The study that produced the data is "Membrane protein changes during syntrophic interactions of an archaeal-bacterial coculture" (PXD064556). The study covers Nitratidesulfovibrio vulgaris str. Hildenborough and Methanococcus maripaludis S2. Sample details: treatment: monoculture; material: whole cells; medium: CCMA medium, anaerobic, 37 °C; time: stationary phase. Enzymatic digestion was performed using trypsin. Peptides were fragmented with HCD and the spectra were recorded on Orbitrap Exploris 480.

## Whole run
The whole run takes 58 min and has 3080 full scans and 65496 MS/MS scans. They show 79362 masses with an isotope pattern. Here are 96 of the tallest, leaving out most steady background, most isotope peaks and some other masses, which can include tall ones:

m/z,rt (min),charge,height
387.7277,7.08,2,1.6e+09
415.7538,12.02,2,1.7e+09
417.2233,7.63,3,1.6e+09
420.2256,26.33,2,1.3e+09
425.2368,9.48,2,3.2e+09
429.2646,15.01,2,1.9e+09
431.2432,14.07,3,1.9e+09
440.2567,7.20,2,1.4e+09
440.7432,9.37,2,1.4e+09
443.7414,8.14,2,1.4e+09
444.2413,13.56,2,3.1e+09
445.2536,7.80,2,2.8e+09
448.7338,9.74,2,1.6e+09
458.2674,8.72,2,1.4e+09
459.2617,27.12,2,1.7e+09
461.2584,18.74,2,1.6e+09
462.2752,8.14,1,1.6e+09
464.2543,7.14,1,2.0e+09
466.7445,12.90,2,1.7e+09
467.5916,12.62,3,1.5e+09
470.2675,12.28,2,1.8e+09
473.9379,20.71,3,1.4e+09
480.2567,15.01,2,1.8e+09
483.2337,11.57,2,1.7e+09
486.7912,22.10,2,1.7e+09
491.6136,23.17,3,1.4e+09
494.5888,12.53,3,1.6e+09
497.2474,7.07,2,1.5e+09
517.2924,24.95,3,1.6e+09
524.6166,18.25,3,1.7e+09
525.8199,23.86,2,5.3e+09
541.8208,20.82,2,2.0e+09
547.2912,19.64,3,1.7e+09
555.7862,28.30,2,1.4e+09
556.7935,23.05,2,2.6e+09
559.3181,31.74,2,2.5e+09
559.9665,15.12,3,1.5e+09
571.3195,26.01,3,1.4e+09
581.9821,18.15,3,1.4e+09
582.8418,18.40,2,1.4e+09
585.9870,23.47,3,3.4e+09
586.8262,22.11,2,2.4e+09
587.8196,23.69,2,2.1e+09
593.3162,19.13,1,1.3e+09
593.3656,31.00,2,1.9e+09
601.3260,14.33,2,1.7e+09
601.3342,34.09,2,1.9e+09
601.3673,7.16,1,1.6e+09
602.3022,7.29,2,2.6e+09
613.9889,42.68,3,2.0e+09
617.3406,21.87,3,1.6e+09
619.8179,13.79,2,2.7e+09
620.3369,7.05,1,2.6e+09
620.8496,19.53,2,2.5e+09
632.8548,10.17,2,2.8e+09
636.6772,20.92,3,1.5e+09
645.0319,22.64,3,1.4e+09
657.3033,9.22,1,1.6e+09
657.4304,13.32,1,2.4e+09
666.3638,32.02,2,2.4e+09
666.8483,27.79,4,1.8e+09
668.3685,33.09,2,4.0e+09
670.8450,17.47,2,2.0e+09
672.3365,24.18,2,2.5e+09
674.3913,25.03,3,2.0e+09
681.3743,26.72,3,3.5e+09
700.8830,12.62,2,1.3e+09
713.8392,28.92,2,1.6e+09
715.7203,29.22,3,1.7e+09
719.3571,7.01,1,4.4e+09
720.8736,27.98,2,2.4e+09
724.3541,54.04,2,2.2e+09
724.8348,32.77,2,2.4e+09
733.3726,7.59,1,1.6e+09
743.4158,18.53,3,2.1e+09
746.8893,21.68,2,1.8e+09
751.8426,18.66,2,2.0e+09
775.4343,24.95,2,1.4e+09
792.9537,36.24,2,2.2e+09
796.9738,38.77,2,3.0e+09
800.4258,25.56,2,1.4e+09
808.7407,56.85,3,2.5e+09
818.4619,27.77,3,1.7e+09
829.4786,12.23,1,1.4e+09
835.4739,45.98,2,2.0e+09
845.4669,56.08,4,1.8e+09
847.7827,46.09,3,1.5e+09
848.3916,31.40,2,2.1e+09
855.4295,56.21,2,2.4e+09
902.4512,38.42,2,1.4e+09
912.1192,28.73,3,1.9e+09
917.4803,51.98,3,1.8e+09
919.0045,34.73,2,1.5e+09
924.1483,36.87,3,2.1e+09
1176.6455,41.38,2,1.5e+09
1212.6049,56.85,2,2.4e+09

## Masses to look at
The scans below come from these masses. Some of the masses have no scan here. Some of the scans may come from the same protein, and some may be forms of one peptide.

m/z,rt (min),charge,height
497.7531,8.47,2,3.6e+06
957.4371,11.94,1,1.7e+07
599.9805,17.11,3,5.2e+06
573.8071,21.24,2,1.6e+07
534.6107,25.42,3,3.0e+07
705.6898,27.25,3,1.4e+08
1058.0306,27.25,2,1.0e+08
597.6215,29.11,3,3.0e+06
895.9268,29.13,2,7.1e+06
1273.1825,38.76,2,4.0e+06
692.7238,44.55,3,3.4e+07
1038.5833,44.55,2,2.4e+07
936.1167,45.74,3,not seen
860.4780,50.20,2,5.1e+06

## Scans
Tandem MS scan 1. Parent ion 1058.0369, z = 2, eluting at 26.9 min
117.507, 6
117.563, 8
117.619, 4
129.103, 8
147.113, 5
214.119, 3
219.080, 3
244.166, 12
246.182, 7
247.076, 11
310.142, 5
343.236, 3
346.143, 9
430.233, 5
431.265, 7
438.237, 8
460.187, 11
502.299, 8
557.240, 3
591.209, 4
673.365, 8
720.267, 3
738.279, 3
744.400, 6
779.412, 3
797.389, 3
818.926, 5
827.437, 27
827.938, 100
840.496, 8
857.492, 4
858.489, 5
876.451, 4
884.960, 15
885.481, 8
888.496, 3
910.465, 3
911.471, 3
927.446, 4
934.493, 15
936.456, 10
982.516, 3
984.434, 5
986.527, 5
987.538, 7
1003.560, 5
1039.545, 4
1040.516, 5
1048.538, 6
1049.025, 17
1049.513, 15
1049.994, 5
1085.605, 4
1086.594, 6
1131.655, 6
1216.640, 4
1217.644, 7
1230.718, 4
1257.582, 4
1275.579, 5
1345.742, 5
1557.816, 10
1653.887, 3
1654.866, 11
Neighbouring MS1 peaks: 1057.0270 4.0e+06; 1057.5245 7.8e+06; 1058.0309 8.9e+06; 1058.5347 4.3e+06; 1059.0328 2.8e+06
Candidates, best first:
  DMQDTFFVKYPNTGKVPK (prob. 0.99)
Source protein: Phenylalanine--tRNA ligase alpha subunit (pheS, Q6LX56)
Matched peaks:
117.507, 6 (?)
117.563, 8 (?)
117.619, 4 (?)
129.103, 8 (y1-H2O)
147.113, 5 (y1)
214.119, 3 (?)
219.080, 3 (a2)
244.166, 12 (y2)
246.182, 7 (?)
247.076, 11 (b2)
310.142, 5 (?)
343.236, 3 (y3)
346.143, 9 (?)
430.233, 5 (?)
431.265, 7 (?)
438.237, 8 (?)
460.187, 11 (?)
502.299, 8 (?)
557.240, 3 (?)
591.209, 4 (b5)
673.365, 8 (?)
720.267, 3 (b6-H2O)
738.279, 3 (b6)
744.400, 6 (?)
779.412, 3 (?)
797.389, 3 (?)
818.926, 5 (?)
827.437, 27 (?)
827.938, 100 (?)
840.496, 8 (y8)
857.492, 4 (?)
858.489, 5 (?)
876.451, 4 (?)
884.960, 15 (?)
885.481, 8 (?)
888.496, 3 (?)
910.465, 3 (?)
911.471, 3 (?)
927.446, 4 (b16-H2O++)
934.493, 15 (?)
936.456, 10 (b16++)
982.516, 3 (?)
984.434, 5 (?)
986.527, 5 (y9-NH3)
987.538, 7 (?)
1003.560, 5 (y9)
1039.545, 4 (?)
1040.516, 5 (?)
1048.538, 6 (?)
1049.025, 17 (parent-H2O++)
1049.513, 15 (parent-NH3++)
1049.994, 5 (?)
1085.605, 4 (?)
1086.594, 6 (?)
1131.655, 6 (y10)
1216.640, 4 (?)
1217.644, 7 (?)
1230.718, 4 (y11)
1257.582, 4 (?)
1275.579, 5 (b10)
1345.742, 5 (?)
1557.816, 10 (?)
1653.887, 3 (?)
1654.866, 11 (?)
Probable co-eluting peptide: MDVNPPDKMVELAGNAGQVK [z=2] - y2 246.182, b3 346.143, y4 431.265, b4 460.187, y5 502.299, b5 557.240, y7 673.365, y8 744.400, y9 857.492, y11 1085.605, y12 1216.640

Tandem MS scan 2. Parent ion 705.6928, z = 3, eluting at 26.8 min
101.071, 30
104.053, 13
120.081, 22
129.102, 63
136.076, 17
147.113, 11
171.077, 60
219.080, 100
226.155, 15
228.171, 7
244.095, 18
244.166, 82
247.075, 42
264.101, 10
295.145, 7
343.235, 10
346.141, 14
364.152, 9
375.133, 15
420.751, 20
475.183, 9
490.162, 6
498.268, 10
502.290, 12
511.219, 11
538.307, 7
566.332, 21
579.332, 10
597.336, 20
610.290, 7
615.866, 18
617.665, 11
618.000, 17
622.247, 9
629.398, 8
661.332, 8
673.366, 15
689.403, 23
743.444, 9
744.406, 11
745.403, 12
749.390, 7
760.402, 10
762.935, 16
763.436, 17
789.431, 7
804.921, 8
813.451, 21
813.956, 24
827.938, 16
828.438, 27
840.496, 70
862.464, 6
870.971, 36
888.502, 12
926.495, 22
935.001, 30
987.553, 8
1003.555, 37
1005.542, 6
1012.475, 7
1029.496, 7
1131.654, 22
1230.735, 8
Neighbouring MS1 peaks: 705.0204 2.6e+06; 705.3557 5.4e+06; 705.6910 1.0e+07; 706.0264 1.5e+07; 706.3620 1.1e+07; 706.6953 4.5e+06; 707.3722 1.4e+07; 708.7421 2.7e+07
The same neutral mass as scan 1, in a different charge state and at about the same time. The peaks in common include that scan's b2, y1, y2, y3, y8, y9, y10 and y11.
Candidates, best first:
  DMQDTFFVKYPNTGKVPK (prob. 0.99)
Source protein: Phenylalanine--tRNA ligase alpha subunit (pheS, Q6LX56)
Matched peaks:
101.071, 30 (immonium Q)
104.053, 13 (immonium M)
120.081, 22 (immonium F)
129.102, 63 (y1-H2O)
136.076, 17 (immonium Y)
147.113, 11 (y1)
171.077, 60 (?)
219.080, 100 (a2)
226.155, 15 (y2-H2O)
228.171, 7 (int. VK)
244.095, 18 (int. QD)
244.166, 82 (y2)
247.075, 42 (b2)
264.101, 10 (?)
295.145, 7 (int. FF)
343.235, 10 (y3)
346.141, 14 (int. DTF-H2O)
364.152, 9 (int. DTF)
375.133, 15 (b3)
420.751, 20 (y8++)
475.183, 9 (?)
490.162, 6 (b4)
498.268, 10 (int. PNTGK)
502.290, 12 (y9++)
511.219, 11 (int. DTFF)
538.307, 7 (int. FVKY)
566.332, 21 (y10++)
579.332, 10 (?)
597.336, 20 (int. PNTGKV)
610.290, 7 (?)
615.866, 18 (y11++)
617.665, 11 (?)
618.000, 17 (?)
622.247, 9 (?)
629.398, 8 (y6)
661.332, 8 (?)
673.366, 15 (?)
689.403, 23 (y12++)
743.444, 9 (y7)
744.406, 11 (?)
745.403, 12 (?)
749.390, 7 (?)
760.402, 10 (?)
762.935, 16 (y13++)
763.436, 17 (y13++ isotope)
789.431, 7 (?)
804.921, 8 (?)
813.451, 21 (y14++)
813.956, 24 (y14++ isotope)
827.938, 16 (?)
828.438, 27 (?)
840.496, 70 (y8)
862.464, 6 (y15-NH3++)
870.971, 36 (y15++)
888.502, 12 (?)
926.495, 22 (y16-NH3++)
935.001, 30 (y16++)
987.553, 8 (?)
1003.555, 37 (y9)
1005.542, 6 (?)
1012.475, 7 (?)
1029.496, 7 (?)
1131.654, 22 (y10)
1230.735, 8 (y11)

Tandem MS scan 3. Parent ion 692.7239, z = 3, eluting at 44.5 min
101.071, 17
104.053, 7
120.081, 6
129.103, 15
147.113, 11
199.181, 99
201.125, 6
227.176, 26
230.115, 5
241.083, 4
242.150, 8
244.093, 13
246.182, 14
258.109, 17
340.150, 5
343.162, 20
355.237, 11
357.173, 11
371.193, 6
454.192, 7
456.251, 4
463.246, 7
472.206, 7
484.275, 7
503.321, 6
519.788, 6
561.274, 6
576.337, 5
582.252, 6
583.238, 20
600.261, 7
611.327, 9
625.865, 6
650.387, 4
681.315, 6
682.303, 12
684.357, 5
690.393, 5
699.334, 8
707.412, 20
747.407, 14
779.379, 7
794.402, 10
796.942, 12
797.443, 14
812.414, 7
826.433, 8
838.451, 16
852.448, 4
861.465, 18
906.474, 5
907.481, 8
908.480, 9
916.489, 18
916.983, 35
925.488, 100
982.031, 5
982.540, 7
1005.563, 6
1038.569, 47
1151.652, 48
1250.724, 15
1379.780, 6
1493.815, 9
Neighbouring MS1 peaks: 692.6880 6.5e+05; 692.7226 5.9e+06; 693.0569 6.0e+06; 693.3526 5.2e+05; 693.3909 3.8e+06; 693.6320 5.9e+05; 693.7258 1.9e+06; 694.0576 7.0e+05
Candidates, best first:
  IIQEVNEVLISMGFKEVK (prob. 0.99)
Source protein: Phenylalanine--tRNA ligase alpha subunit (pheS, Q6LX56)
Matched peaks:
101.071, 17 (immonium Q)
104.053, 7 (immonium M)
120.081, 6 (immonium F)
129.103, 15 (y1-H2O)
147.113, 11 (y1)
199.181, 99 (a2)
201.125, 6 (int. IS)
227.176, 26 (b2)
230.115, 5 (int. QE-CO)
241.083, 4 (?)
242.150, 8 (int. IQ)
244.093, 13 (int. NE)
246.182, 14 (y2)
258.109, 17 (int. QE)
340.150, 5 (?)
343.162, 20 (int. EVN)
355.237, 11 (b3)
357.173, 11 (?)
371.193, 6 (int. IQE)
454.192, 7 (?)
456.251, 4 (?)
463.246, 7 (y8++)
472.206, 7 (int. EVNE)
484.275, 7 (b4)
503.321, 6 (y4)
519.788, 6 (y9++)
561.274, 6 (?)
576.337, 5 (y10++)
582.252, 6 (?)
583.238, 20 (?)
600.261, 7 (?)
611.327, 9 (?)
625.865, 6 (y11++)
650.387, 4 (y5)
681.315, 6 (?)
682.303, 12 (?)
684.357, 5 (?)
690.393, 5 (y12++)
699.334, 8 (?)
707.412, 20 (y6)
747.407, 14 (y13++)
779.379, 7 (?)
794.402, 10 (?)
796.942, 12 (y14++)
797.443, 14 (y14++ isotope)
812.414, 7 (?)
826.433, 8 (b7)
838.451, 16 (y7)
852.448, 4 (y15-H2O++)
861.465, 18 (y15++)
906.474, 5 (?)
907.481, 8 (b8-H2O)
908.480, 9 (b8-NH3)
916.489, 18 (y16-H2O++)
916.983, 35 (y16-NH3++)
925.488, 100 (?)
982.031, 5 (y17++)
982.540, 7 (y17++ isotope)
1005.563, 6 (?)
1038.569, 47 (?)
1151.652, 48 (?)
1250.724, 15 (y11)
1379.780, 6 (y12)
1493.815, 9 (y13)

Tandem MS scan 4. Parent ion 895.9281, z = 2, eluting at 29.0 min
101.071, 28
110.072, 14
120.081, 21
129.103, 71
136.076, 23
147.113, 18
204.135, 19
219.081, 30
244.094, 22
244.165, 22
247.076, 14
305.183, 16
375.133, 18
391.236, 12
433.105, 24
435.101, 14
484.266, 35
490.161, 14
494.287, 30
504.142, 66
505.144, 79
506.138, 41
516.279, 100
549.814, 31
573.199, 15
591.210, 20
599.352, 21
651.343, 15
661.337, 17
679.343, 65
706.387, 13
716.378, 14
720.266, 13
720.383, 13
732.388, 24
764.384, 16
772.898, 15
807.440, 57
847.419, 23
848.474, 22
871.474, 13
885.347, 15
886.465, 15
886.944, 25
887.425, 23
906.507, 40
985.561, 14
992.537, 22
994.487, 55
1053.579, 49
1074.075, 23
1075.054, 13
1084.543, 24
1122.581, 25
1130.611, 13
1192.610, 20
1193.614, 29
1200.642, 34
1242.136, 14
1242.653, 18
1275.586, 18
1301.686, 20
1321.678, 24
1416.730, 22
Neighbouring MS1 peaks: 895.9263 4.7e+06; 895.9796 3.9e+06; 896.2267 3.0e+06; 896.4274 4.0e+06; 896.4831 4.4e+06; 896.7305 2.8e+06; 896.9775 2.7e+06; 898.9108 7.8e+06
Relative to scan 2, the neutral mass is about 324.21 Da lighter. Recurring here: that scan's b2, b3, b4 and y1. Moved by the same mass: that scan's y6 to 305.183 (y3 here), y8 to 516.279 (y5 here), y9 to 679.343 (y6 here), y10 to 807.440 (y7 here), y11 to 906.507 (y8 here).
Candidates, best first:
  DMQDTFFVKYPNTGK (prob. 0.99)
Source protein: Phenylalanine--tRNA ligase alpha subunit (pheS, Q6LX56)
Matched peaks:
101.071, 28 (immonium Q)
110.072, 14 (?)
120.081, 21 (immonium F)
129.103, 71 (y1-H2O)
136.076, 23 (immonium Y)
147.113, 18 (y1)
204.135, 19 (y2)
219.081, 30 (a2)
244.094, 22 (int. QD)
244.165, 22 (?)
247.076, 14 (b2)
305.183, 16 (y3)
375.133, 18 (b3)
391.236, 12 (int. VKY)
433.105, 24 (?)
435.101, 14 (?)
484.266, 35 (?)
490.161, 14 (b4)
494.287, 30 (?)
504.142, 66 (?)
505.144, 79 (?)
506.138, 41 (?)
516.279, 100 (y5)
549.814, 31 (?)
573.199, 15 (b5-H2O)
591.210, 20 (b5)
599.352, 21 (?)
651.343, 15 (y11++)
661.337, 17 (y6-H2O)
679.343, 65 (y6)
706.387, 13 (?)
716.378, 14 (?)
720.266, 13 (b6-H2O)
720.383, 13 (?)
732.388, 24 (?)
764.384, 16 (y13-NH3++)
772.898, 15 (y13++)
807.440, 57 (y7)
847.419, 23 (?)
848.474, 22 (?)
871.474, 13 (?)
885.347, 15 (b7)
886.465, 15 (?)
886.944, 25 (?)
887.425, 23 (?)
906.507, 40 (y8)
985.561, 14 (?)
992.537, 22 (?)
994.487, 55 (?)
1053.579, 49 (y9)
1074.075, 23 (?)
1075.054, 13 (?)
1084.543, 24 (?)
1122.581, 25 (?)
1130.611, 13 (?)
1192.610, 20 (?)
1193.614, 29 (?)
1200.642, 34 (y10)
1242.136, 14 (?)
1242.653, 18 (?)
1275.586, 18 (b10)
1301.686, 20 (y11)
1321.678, 24 (?)
1416.730, 22 (y12)

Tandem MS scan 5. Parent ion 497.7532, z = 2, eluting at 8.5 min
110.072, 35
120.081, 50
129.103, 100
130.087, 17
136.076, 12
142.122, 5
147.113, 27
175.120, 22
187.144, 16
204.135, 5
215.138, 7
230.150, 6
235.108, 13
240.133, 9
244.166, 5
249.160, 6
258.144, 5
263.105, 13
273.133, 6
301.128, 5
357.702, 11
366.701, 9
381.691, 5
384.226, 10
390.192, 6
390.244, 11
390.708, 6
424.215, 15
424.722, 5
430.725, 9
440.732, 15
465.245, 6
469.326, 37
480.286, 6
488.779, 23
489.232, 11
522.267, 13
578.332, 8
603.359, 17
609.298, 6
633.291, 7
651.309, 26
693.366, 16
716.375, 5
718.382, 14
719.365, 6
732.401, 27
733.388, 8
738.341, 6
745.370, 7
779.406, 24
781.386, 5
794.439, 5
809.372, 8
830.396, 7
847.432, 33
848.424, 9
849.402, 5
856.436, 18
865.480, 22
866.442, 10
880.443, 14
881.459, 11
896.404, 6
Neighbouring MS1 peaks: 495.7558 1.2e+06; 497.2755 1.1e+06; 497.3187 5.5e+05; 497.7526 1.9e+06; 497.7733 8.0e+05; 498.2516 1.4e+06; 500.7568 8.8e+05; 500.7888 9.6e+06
Candidates, best first:
  FDENVSKR (prob. 0.95)
Source protein: Phenylalanine--tRNA ligase alpha subunit (pheS, Q6LX56)
Matched peaks:
110.072, 35 (?)
120.081, 50 (immonium F)
129.103, 100 (?)
130.087, 17 (?)
136.076, 12 (?)
142.122, 5 (?)
147.113, 27 (?)
175.120, 22 (y1)
187.144, 16 (?)
204.135, 5 (?)
215.138, 7 (?)
230.150, 6 (?)
235.108, 13 (a2)
240.133, 9 (?)
244.166, 5 (?)
249.160, 6 (?)
258.144, 5 (?)
263.105, 13 (b2)
273.133, 6 (?)
301.128, 5 (?)
357.702, 11 (y6-H2O++)
366.701, 9 (y6++)
381.691, 5 (?)
384.226, 10 (?)
390.192, 6 (?)
390.244, 11 (y3)
390.708, 6 (?)
424.215, 15 (y7++)
424.722, 5 (?)
430.725, 9 (?)
440.732, 15 (?)
465.245, 6 (?)
469.326, 37 (?)
480.286, 6 (?)
488.779, 23 (?)
489.232, 11 (parent-NH3++)
522.267, 13 (?)
578.332, 8 (?)
603.359, 17 (y5)
609.298, 6 (?)
633.291, 7 (?)
651.309, 26 (?)
693.366, 16 (?)
716.375, 5 (?)
718.382, 14 (?)
719.365, 6 (?)
732.401, 27 (y6)
733.388, 8 (?)
738.341, 6 (?)
745.370, 7 (?)
779.406, 24 (?)
781.386, 5 (?)
794.439, 5 (?)
809.372, 8 (?)
830.396, 7 (y7-NH3)
847.432, 33 (y7)
848.424, 9 (?)
849.402, 5 (?)
856.436, 18 (?)
865.480, 22 (?)
866.442, 10 (?)
880.443, 14 (?)
881.459, 11 (?)
896.404, 6 (?)

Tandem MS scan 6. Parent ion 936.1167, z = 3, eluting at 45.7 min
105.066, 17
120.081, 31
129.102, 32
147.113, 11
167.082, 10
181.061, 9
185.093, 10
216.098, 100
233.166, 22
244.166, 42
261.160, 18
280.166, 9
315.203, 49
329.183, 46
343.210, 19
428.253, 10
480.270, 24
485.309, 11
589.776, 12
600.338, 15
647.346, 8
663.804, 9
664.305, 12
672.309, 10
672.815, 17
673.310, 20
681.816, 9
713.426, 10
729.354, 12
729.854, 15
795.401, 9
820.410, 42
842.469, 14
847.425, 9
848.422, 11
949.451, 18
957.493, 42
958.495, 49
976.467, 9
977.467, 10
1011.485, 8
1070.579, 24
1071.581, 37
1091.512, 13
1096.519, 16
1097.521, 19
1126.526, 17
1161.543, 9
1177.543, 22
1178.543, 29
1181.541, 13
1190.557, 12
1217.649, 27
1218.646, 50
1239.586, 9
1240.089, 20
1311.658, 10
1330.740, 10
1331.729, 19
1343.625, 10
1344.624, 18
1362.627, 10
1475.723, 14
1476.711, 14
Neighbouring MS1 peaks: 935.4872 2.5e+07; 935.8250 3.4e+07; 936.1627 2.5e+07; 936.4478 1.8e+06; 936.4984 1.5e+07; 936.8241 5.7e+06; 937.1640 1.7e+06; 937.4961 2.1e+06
Candidates, best first:
  SQIVQTEFWNFDTLFEPQDHPAR via the M+1 peak (prob. 0.60)
  SQIVQTEFWN(deam)FDTLFEPQDHPAR (prob. 0.25)
  SQIVQ(deam)TEFWNFDTLFEPQDHPAR (prob. 0.05)
A deamidated peptide is hard to tell from a heavier isotope of the unmodified one.
Source protein: Phenylalanine--tRNA ligase alpha subunit (pheS, Q6LX56)
Matched peaks for the leading candidate:
105.066, 17 (?)
120.081, 31 (immonium F)
129.102, 32 (?)
147.113, 11 (?)
167.082, 10 (?)
181.061, 9 (?)
185.093, 10 (?)
216.098, 100 (b2)
233.166, 22 (?)
244.166, 42 (?)
261.160, 18 (?)
280.166, 9 (?)
315.203, 49 (?)
329.183, 46 (b3)
343.210, 19 (y3)
428.253, 10 (b4)
480.270, 24 (y4)
485.309, 11 (?)
589.776, 12 (?)
600.338, 15 (?)
647.346, 8 (?)
663.804, 9 (?)
664.305, 12 (?)
672.309, 10 (?)
672.815, 17 (?)
673.310, 20 (?)
681.816, 9 (?)
713.426, 10 (?)
729.354, 12 (?)
729.854, 15 (?)
795.401, 9 (?)
820.410, 42 (y7)
842.469, 14 (?)
847.425, 9 (?)
848.422, 11 (?)
949.451, 18 (y8)
957.493, 42 (?)
958.495, 49 (?)
976.467, 9 (?)
977.467, 10 (?)
1011.485, 8 (?)
1070.579, 24 (?)
1071.581, 37 (?)
1091.512, 13 (?)
1096.519, 16 (y9)
1097.521, 19 (y9 isotope)
1126.526, 17 (?)
1161.543, 9 (?)
1177.543, 22 (?)
1178.543, 29 (?)
1181.541, 13 (?)
1190.557, 12 (?)
1217.649, 27 (?)
1218.646, 50 (?)
1239.586, 9 (?)
1240.089, 20 (?)
1311.658, 10 (?)
1330.740, 10 (?)
1331.729, 19 (?)
1343.625, 10 (?)
1344.624, 18 (?)
1362.627, 10 (?)
1475.723, 14 (?)
1476.711, 14 (?)

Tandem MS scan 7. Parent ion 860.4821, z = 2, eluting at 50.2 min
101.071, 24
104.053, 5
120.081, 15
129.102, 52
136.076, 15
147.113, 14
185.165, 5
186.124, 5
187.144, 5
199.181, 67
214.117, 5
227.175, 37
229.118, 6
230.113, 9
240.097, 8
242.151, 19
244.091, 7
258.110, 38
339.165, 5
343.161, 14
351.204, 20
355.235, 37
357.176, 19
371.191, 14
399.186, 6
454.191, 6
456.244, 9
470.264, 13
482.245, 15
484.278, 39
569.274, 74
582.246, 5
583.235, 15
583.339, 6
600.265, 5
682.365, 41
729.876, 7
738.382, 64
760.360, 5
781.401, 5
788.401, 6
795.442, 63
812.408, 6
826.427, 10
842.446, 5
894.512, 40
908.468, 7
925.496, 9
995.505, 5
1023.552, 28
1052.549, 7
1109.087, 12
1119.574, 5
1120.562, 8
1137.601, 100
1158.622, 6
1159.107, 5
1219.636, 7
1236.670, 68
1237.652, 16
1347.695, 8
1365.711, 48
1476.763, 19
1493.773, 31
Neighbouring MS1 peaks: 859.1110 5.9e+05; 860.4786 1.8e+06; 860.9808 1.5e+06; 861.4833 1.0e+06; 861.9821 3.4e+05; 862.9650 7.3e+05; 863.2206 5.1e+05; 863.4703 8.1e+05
Compared with scan 3, this peptide measures about 356.20 Da lighter. Recurring here: scan 3's b2, b3, b4, b7 and y1. Moved by the same mass: scan 3's y6 to 351.204 (y3 here), y7 to 482.245 (y4 here), y11 to 894.512 (y8 here), y13 to 1137.601 (y10 here).
Candidates, best first:
  IIQEVNEVLISMGFK (prob. 0.90)
Source protein: Phenylalanine--tRNA ligase alpha subunit (pheS, Q6LX56)
Matched peaks:
101.071, 24 (immonium Q)
104.053, 5 (immonium M)
120.081, 15 (immonium F)
129.102, 52 (y1-H2O)
136.076, 15 (?)
147.113, 14 (y1)
185.165, 5 (?)
186.124, 5 (int. VN-CO)
187.144, 5 (?)
199.181, 67 (a2)
214.117, 5 (int. VN)
227.175, 37 (b2)
229.118, 6 (int. EV)
230.113, 9 (int. QE-CO)
240.097, 8 (int. QE-H2O)
242.151, 19 (int. IQ)
244.091, 7 (int. NE)
258.110, 38 (int. QE)
339.165, 5 (int. QEV-H2O)
343.161, 14 (int. EVN)
351.204, 20 (y3)
355.235, 37 (b3)
357.176, 19 (int. QEV)
371.191, 14 (int. IQE)
399.186, 6 (?)
454.191, 6 (?)
456.244, 9 (int. NEVL)
470.264, 13 (int. IQEV)
482.245, 15 (y4)
484.278, 39 (b4)
569.274, 74 (y5)
582.246, 5 (?)
583.235, 15 (?)
583.339, 6 (b5)
600.265, 5 (?)
682.365, 41 (y6)
729.876, 7 (?)
738.382, 64 (y13-H2O++)
760.360, 5 (?)
781.401, 5 (?)
788.401, 6 (?)
795.442, 63 (y7)
812.408, 6 (?)
826.427, 10 (b7)
842.446, 5 (?)
894.512, 40 (y8)
908.468, 7 (b8-NH3)
925.496, 9 (b8)
995.505, 5 (?)
1023.552, 28 (y9)
1052.549, 7 (?)
1109.087, 12 (?)
1119.574, 5 (y10-H2O)
1120.562, 8 (y10-NH3)
1137.601, 100 (y10)
1158.622, 6 (?)
1159.107, 5 (?)
1219.636, 7 (y11-NH3)
1236.670, 68 (y11)
1237.652, 16 (?)
1347.695, 8 (y12-H2O)
1365.711, 48 (y12)
1476.763, 19 (y13-NH3)
1493.773, 31 (y13)

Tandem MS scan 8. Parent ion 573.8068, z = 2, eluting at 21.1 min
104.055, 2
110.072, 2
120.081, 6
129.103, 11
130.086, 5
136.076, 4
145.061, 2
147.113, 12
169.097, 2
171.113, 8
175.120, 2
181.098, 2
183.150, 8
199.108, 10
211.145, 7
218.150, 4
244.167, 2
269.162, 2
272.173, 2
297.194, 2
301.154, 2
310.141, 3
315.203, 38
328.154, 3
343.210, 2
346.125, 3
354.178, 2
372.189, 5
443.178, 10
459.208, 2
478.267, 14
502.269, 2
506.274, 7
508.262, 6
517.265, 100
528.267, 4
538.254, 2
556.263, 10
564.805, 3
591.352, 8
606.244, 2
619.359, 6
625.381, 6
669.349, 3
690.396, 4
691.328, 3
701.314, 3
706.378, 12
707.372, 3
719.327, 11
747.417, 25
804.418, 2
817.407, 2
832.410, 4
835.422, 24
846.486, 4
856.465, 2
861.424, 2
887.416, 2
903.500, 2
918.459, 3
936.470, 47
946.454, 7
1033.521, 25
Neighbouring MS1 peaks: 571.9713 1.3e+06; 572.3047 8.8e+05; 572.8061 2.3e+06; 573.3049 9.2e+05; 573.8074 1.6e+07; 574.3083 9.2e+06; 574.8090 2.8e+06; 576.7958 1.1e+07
Candidates, best first:
  IPTEDIYPAK (prob. 0.99)
Source protein: Phenylalanine--tRNA ligase alpha subunit (pheS, Q6LX56)
Matched peaks:
104.055, 2 (?)
110.072, 2 (?)
120.081, 6 (?)
129.103, 11 (y1-H2O)
130.086, 5 (y1-NH3)
136.076, 4 (immonium Y)
145.061, 2 (?)
147.113, 12 (y1)
169.097, 2 (int. PA)
171.113, 8 (int. PT-CO)
175.120, 2 (?)
181.098, 2 (int. PT-H2O)
183.150, 8 (a2)
199.108, 10 (int. PT)
211.145, 7 (b2)
218.150, 4 (y2)
244.167, 2 (?)
269.162, 2 (?)
272.173, 2 (?)
297.194, 2 (y3-H2O)
301.154, 2 (?)
310.141, 3 (int. PTE-H2O)
315.203, 38 (y3)
328.154, 3 (int. PTE)
343.210, 2 (?)
346.125, 3 (int. TED)
354.178, 2 (?)
372.189, 5 (?)
443.178, 10 (int. PTED)
459.208, 2 (int. TEDI)
478.267, 14 (y4)
502.269, 2 (?)
506.274, 7 (?)
508.262, 6 (y9-H2O++)
517.265, 100 (y9++)
528.267, 4 (a5)
538.254, 2 (b5-H2O)
556.263, 10 (b5)
564.805, 3 (parent-H2O++)
591.352, 8 (y5)
606.244, 2 (?)
619.359, 6 (?)
625.381, 6 (?)
669.349, 3 (b6)
690.396, 4 (?)
691.328, 3 (?)
701.314, 3 (?)
706.378, 12 (y6)
707.372, 3 (?)
719.327, 11 (int. PTEDIY)
747.417, 25 (?)
804.418, 2 (a7)
817.407, 2 (y7-H2O)
832.410, 4 (b7)
835.422, 24 (y7)
846.486, 4 (?)
856.465, 2 (?)
861.424, 2 (?)
887.416, 2 (?)
903.500, 2 (?)
918.459, 3 (y8-H2O)
936.470, 47 (y8)
946.454, 7 (?)
1033.521, 25 (y9)

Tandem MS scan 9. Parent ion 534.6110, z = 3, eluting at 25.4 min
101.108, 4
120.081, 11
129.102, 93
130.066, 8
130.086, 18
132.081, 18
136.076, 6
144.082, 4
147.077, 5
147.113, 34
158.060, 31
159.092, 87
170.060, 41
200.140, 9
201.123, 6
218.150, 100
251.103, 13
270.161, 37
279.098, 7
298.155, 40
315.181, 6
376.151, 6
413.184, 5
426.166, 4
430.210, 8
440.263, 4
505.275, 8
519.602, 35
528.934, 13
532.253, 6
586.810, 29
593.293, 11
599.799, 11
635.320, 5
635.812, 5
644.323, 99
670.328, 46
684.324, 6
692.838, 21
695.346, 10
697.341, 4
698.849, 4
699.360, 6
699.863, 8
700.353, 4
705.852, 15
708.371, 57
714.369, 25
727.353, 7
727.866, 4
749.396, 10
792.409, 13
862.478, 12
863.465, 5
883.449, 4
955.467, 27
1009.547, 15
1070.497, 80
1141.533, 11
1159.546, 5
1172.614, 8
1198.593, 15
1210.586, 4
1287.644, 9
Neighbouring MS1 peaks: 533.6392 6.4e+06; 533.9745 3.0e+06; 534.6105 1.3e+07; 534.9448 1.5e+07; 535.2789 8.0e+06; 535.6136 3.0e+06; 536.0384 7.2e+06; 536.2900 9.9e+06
Candidates, best first:
  WKDYFIRPYDAK (prob. 0.99)
Source protein: Phenylalanine--tRNA ligase alpha subunit (pheS, Q6LX56)
Matched peaks:
101.108, 4 (immonium K)
120.081, 11 (immonium F)
129.102, 93 (y1-H2O)
130.066, 8 (?)
130.086, 18 (y1-NH3)
132.081, 18 (?)
136.076, 6 (immonium Y)
144.082, 4 (?)
147.077, 5 (?)
147.113, 34 (y1)
158.060, 31 (?)
159.092, 87 (immonium W)
170.060, 41 (?)
200.140, 9 (y2-H2O)
201.123, 6 (y2-NH3)
218.150, 100 (y2)
251.103, 13 (int. DY-CO)
270.161, 37 (?)
279.098, 7 (int. DY)
298.155, 40 (b2-NH3)
315.181, 6 (b2)
376.151, 6 (int. PYD)
413.184, 5 (b3-NH3)
426.166, 4 (int. DYF)
430.210, 8 (b3)
440.263, 4 (?)
505.275, 8 (?)
519.602, 35 (?)
528.934, 13 (parent-NH3+++)
532.253, 6 (int. RPYD)
586.810, 29 (y9++)
593.293, 11 (y5)
599.799, 11 (?)
635.320, 5 (b9++)
635.812, 5 (y10-NH3++)
644.323, 99 (y10++)
670.328, 46 (?)
684.324, 6 (b10-NH3++)
692.838, 21 (b10++)
695.346, 10 (?)
697.341, 4 (?)
698.849, 4 (?)
699.360, 6 (y11-H2O++)
699.863, 8 (y11-NH3++)
700.353, 4 (?)
705.852, 15 (?)
708.371, 57 (y11++)
714.369, 25 (?)
727.353, 7 (?)
727.866, 4 (?)
749.396, 10 (y6)
792.409, 13 (?)
862.478, 12 (y7)
863.465, 5 (?)
883.449, 4 (?)
955.467, 27 (?)
1009.547, 15 (y8)
1070.497, 80 (?)
1141.533, 11 (?)
1159.546, 5 (?)
1172.614, 8 (y9)
1198.593, 15 (?)
1210.586, 4 (?)
1287.644, 9 (y10)

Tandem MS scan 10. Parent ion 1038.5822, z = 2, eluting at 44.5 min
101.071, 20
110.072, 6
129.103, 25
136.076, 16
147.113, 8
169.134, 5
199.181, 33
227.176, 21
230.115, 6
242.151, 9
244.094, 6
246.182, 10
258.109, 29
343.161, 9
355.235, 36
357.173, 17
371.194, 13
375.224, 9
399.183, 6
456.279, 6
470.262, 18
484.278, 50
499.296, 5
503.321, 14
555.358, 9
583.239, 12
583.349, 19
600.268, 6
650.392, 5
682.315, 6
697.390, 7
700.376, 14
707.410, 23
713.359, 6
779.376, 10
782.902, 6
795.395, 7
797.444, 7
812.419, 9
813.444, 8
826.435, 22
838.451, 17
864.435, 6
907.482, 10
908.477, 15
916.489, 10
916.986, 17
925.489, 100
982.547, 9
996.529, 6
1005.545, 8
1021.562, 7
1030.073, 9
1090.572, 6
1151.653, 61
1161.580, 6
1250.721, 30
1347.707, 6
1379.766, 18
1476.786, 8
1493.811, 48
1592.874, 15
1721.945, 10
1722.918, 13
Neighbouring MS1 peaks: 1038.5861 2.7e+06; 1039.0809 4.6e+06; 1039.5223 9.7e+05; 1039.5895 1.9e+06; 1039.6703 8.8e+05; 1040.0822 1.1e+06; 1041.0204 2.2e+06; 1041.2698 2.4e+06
The same neutral mass as scan 3, in a different charge state and at about the same time. Shared peaks include that scan's y2, y4, y5, y6, y7, y11, y12 and y13.
Candidates, best first:
  IIQEVNEVLISMGFKEVK (prob. 0.99)
Source protein: Phenylalanine--tRNA ligase alpha subunit (pheS, Q6LX56)
Matched peaks:
101.071, 20 (immonium Q)
110.072, 6 (?)
129.103, 25 (y1-H2O)
136.076, 16 (?)
147.113, 8 (y1)
169.134, 5 (?)
199.181, 33 (a2)
227.176, 21 (b2)
230.115, 6 (int. QE-CO)
242.151, 9 (int. IQ)
244.094, 6 (int. NE)
246.182, 10 (y2)
258.109, 29 (int. QE)
343.161, 9 (int. EVN)
355.235, 36 (b3)
357.173, 17 (?)
371.194, 13 (int. IQE)
375.224, 9 (y3)
399.183, 6 (?)
456.279, 6 (?)
470.262, 18 (int. IQEV)
484.278, 50 (b4)
499.296, 5 (?)
503.321, 14 (y4)
555.358, 9 (?)
583.239, 12 (?)
583.349, 19 (b5)
600.268, 6 (?)
650.392, 5 (y5)
682.315, 6 (?)
697.390, 7 (b6)
700.376, 14 (?)
707.410, 23 (y6)
713.359, 6 (?)
779.376, 10 (?)
782.902, 6 (?)
795.395, 7 (?)
797.444, 7 (?)
812.419, 9 (?)
813.444, 8 (?)
826.435, 22 (b7)
838.451, 17 (y7)
864.435, 6 (?)
907.482, 10 (?)
908.477, 15 (b8-NH3)
916.489, 10 (y16-H2O++)
916.986, 17 (y16-NH3++)
925.489, 100 (?)
982.547, 9 (?)
996.529, 6 (?)
1005.545, 8 (?)
1021.562, 7 (b9-NH3)
1030.073, 9 (?)
1090.572, 6 (?)
1151.653, 61 (?)
1161.580, 6 (?)
1250.721, 30 (y11)
1347.707, 6 (?)
1379.766, 18 (y12)
1476.786, 8 (y13-NH3)
1493.811, 48 (y13)
1592.874, 15 (y14)
1721.945, 10 (?)
1722.918, 13 (?)

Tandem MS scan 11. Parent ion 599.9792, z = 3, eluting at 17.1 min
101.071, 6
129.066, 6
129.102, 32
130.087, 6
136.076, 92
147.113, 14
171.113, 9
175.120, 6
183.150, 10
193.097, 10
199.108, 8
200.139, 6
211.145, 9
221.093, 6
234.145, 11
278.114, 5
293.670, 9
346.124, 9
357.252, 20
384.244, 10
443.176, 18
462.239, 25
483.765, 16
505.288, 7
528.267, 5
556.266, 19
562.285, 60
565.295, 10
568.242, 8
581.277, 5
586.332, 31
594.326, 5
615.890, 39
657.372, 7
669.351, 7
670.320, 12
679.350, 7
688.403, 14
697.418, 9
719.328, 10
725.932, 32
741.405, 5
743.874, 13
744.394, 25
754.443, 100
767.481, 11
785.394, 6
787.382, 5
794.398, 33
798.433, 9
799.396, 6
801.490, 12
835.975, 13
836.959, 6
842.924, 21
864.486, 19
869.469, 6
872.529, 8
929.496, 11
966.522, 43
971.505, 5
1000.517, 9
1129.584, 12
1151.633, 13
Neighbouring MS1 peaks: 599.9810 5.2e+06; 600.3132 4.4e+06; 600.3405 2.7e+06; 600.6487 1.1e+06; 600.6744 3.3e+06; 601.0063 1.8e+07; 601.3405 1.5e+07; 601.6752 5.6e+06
Against scan 8, this peptide measures about 651.32 Da heavier. The peaks in common include that scan's b2, b5, b6 and y1. Shifted by that mass, divided by the ion's charge: scan 8's y2 to 869.469 (y8 here), y3 to 966.522 (y9 here), y4 to 1129.584 (y10 here), y9++ to 842.924 (y15++ here).
Candidates, best first:
  IPTEDIYPAKAHPMSK (prob. 0.99)
Source protein: Phenylalanine--tRNA ligase alpha subunit (pheS, Q6LX56)
Matched peaks:
101.071, 6 (?)
129.066, 6 (?)
129.102, 32 (y1-H2O)
130.087, 6 (y1-NH3)
136.076, 92 (immonium Y)
147.113, 14 (y1)
171.113, 9 (?)
175.120, 6 (?)
183.150, 10 (a2)
193.097, 10 (?)
199.108, 8 (?)
200.139, 6 (?)
211.145, 9 (b2)
221.093, 6 (?)
234.145, 11 (y2)
278.114, 5 (?)
293.670, 9 (?)
346.124, 9 (int. TED)
357.252, 20 (?)
384.244, 10 (?)
443.176, 18 (int. PTED)
462.239, 25 (y4)
483.765, 16 (y9++)
505.288, 7 (int. PAKAH)
528.267, 5 (a5)
556.266, 19 (b5)
562.285, 60 (y15+++)
565.295, 10 (y10++)
568.242, 8 (?)
581.277, 5 (?)
586.332, 31 (?)
594.326, 5 (?)
615.890, 39 (?)
657.372, 7 (?)
669.351, 7 (b6)
670.320, 12 (?)
679.350, 7 (y12++)
688.403, 14 (?)
697.418, 9 (?)
719.328, 10 (int. PTEDIY)
725.932, 32 (?)
741.405, 5 (?)
743.874, 13 (y13++)
744.394, 25 (?)
754.443, 100 (?)
767.481, 11 (?)
785.394, 6 (y14-H2O++)
787.382, 5 (?)
794.398, 33 (y14++)
798.433, 9 (y7)
799.396, 6 (?)
801.490, 12 (?)
835.975, 13 (?)
836.959, 6 (?)
842.924, 21 (y15++)
864.486, 19 (?)
869.469, 6 (y8)
872.529, 8 (?)
929.496, 11 (?)
966.522, 43 (y9)
971.505, 5 (?)
1000.517, 9 (?)
1129.584, 12 (y10)
1151.633, 13 (?)

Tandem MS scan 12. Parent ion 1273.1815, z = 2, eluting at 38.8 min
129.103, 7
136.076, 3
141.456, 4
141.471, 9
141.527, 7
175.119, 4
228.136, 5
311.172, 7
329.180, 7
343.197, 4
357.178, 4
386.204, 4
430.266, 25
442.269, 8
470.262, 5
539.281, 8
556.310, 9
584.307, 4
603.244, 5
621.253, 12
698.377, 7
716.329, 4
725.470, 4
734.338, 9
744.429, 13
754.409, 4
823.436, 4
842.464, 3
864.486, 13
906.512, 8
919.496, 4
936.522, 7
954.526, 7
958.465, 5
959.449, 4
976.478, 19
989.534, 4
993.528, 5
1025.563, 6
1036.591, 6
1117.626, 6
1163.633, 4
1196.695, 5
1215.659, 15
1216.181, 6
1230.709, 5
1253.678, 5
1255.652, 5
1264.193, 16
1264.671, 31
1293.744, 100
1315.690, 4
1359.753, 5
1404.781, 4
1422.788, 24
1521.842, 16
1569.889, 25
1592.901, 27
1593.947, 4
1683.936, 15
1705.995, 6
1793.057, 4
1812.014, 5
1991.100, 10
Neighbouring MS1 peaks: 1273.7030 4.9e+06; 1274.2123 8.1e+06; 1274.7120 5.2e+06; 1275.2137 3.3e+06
Candidates, best first:
  DAGTEFIKNPIEIKEEITQLTR (prob. 0.99)
Source protein: Phenylalanine--tRNA ligase alpha subunit (pheS, Q6LX56)
Matched peaks:
129.103, 7 (?)
136.076, 3 (?)
141.456, 4 (?)
141.471, 9 (?)
141.527, 7 (?)
175.119, 4 (y1)
228.136, 5 (?)
311.172, 7 (?)
329.180, 7 (?)
343.197, 4 (int. ITQ)
357.178, 4 (?)
386.204, 4 (?)
430.266, 25 (?)
442.269, 8 (?)
470.262, 5 (?)
539.281, 8 (?)
556.310, 9 (?)
584.307, 4 (?)
603.244, 5 (b6-H2O)
621.253, 12 (b6)
698.377, 7 (?)
716.329, 4 (b7-H2O)
725.470, 4 (?)
734.338, 9 (b7)
744.429, 13 (?)
754.409, 4 (?)
823.436, 4 (?)
842.464, 3 (y14++)
864.486, 13 (?)
906.512, 8 (y15++)
919.496, 4 (?)
936.522, 7 (?)
954.526, 7 (?)
958.465, 5 (b9-H2O)
959.449, 4 (b9-NH3)
976.478, 19 (b9)
989.534, 4 (y8)
993.528, 5 (?)
1025.563, 6 (?)
1036.591, 6 (y17++)
1117.626, 6 (y9)
1163.633, 4 (?)
1196.695, 5 (?)
1215.659, 15 (y21++)
1216.181, 6 (?)
1230.709, 5 (y10)
1253.678, 5 (?)
1255.652, 5 (?)
1264.193, 16 (parent-H2O++)
1264.671, 31 (parent-NH3++)
1293.744, 100 (?)
1315.690, 4 (?)
1359.753, 5 (y11)
1404.781, 4 (?)
1422.788, 24 (?)
1521.842, 16 (?)
1569.889, 25 (y13)
1592.901, 27 (?)
1593.947, 4 (?)
1683.936, 15 (y14)
1705.995, 6 (?)
1793.057, 4 (?)
1812.014, 5 (y15)
1991.100, 10 (?)
Probable co-eluting peptide: AVSALNPTSIAVEPPELIGSGIPVSK [z=2] - b4 329.180, y4 430.266, b5 442.269, b6 556.310, y8 744.429, b8 754.409, b10 954.526, b11 1025.563, y12 1196.695, b13 1253.678, y13 1293.744, y14 1422.788, y16 1592.901, y20 1991.100

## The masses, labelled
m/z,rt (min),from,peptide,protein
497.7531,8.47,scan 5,FDENVSKR,pheS
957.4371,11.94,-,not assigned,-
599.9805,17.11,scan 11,IPTEDIYPAKAHPMSK,pheS
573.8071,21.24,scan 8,IPTEDIYPAK,pheS
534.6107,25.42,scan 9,WKDYFIRPYDAK,pheS
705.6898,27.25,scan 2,DMQDTFFVKYPNTGKVPK,pheS
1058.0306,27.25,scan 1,DMQDTFFVKYPNTGKVPK,pheS
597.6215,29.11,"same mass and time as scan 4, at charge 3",DMQDTFFVKYPNTGK,pheS
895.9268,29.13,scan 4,DMQDTFFVKYPNTGK,pheS
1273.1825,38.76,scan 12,DAGTEFIKNPIEIKEEITQLTR,pheS
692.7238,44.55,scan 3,IIQEVNEVLISMGFKEVK,pheS
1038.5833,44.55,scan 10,IIQEVNEVLISMGFKEVK,pheS
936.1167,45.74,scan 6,SQIVQTEFWNFDTLFEPQDHPAR via the M+1 peak (uncertain),pheS
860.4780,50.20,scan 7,IIQEVNEVLISMGFK,pheS

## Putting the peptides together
- Scans 1, 2, 3, 4, 5, 6, 7, 8, 9, 10, 11 and 12: 10 peptides of Phenylalanine--tRNA ligase alpha subunit (pheS, Q6LX56). These scans cover residues 182-203, 211-297 and 325-332 of its 500 residues.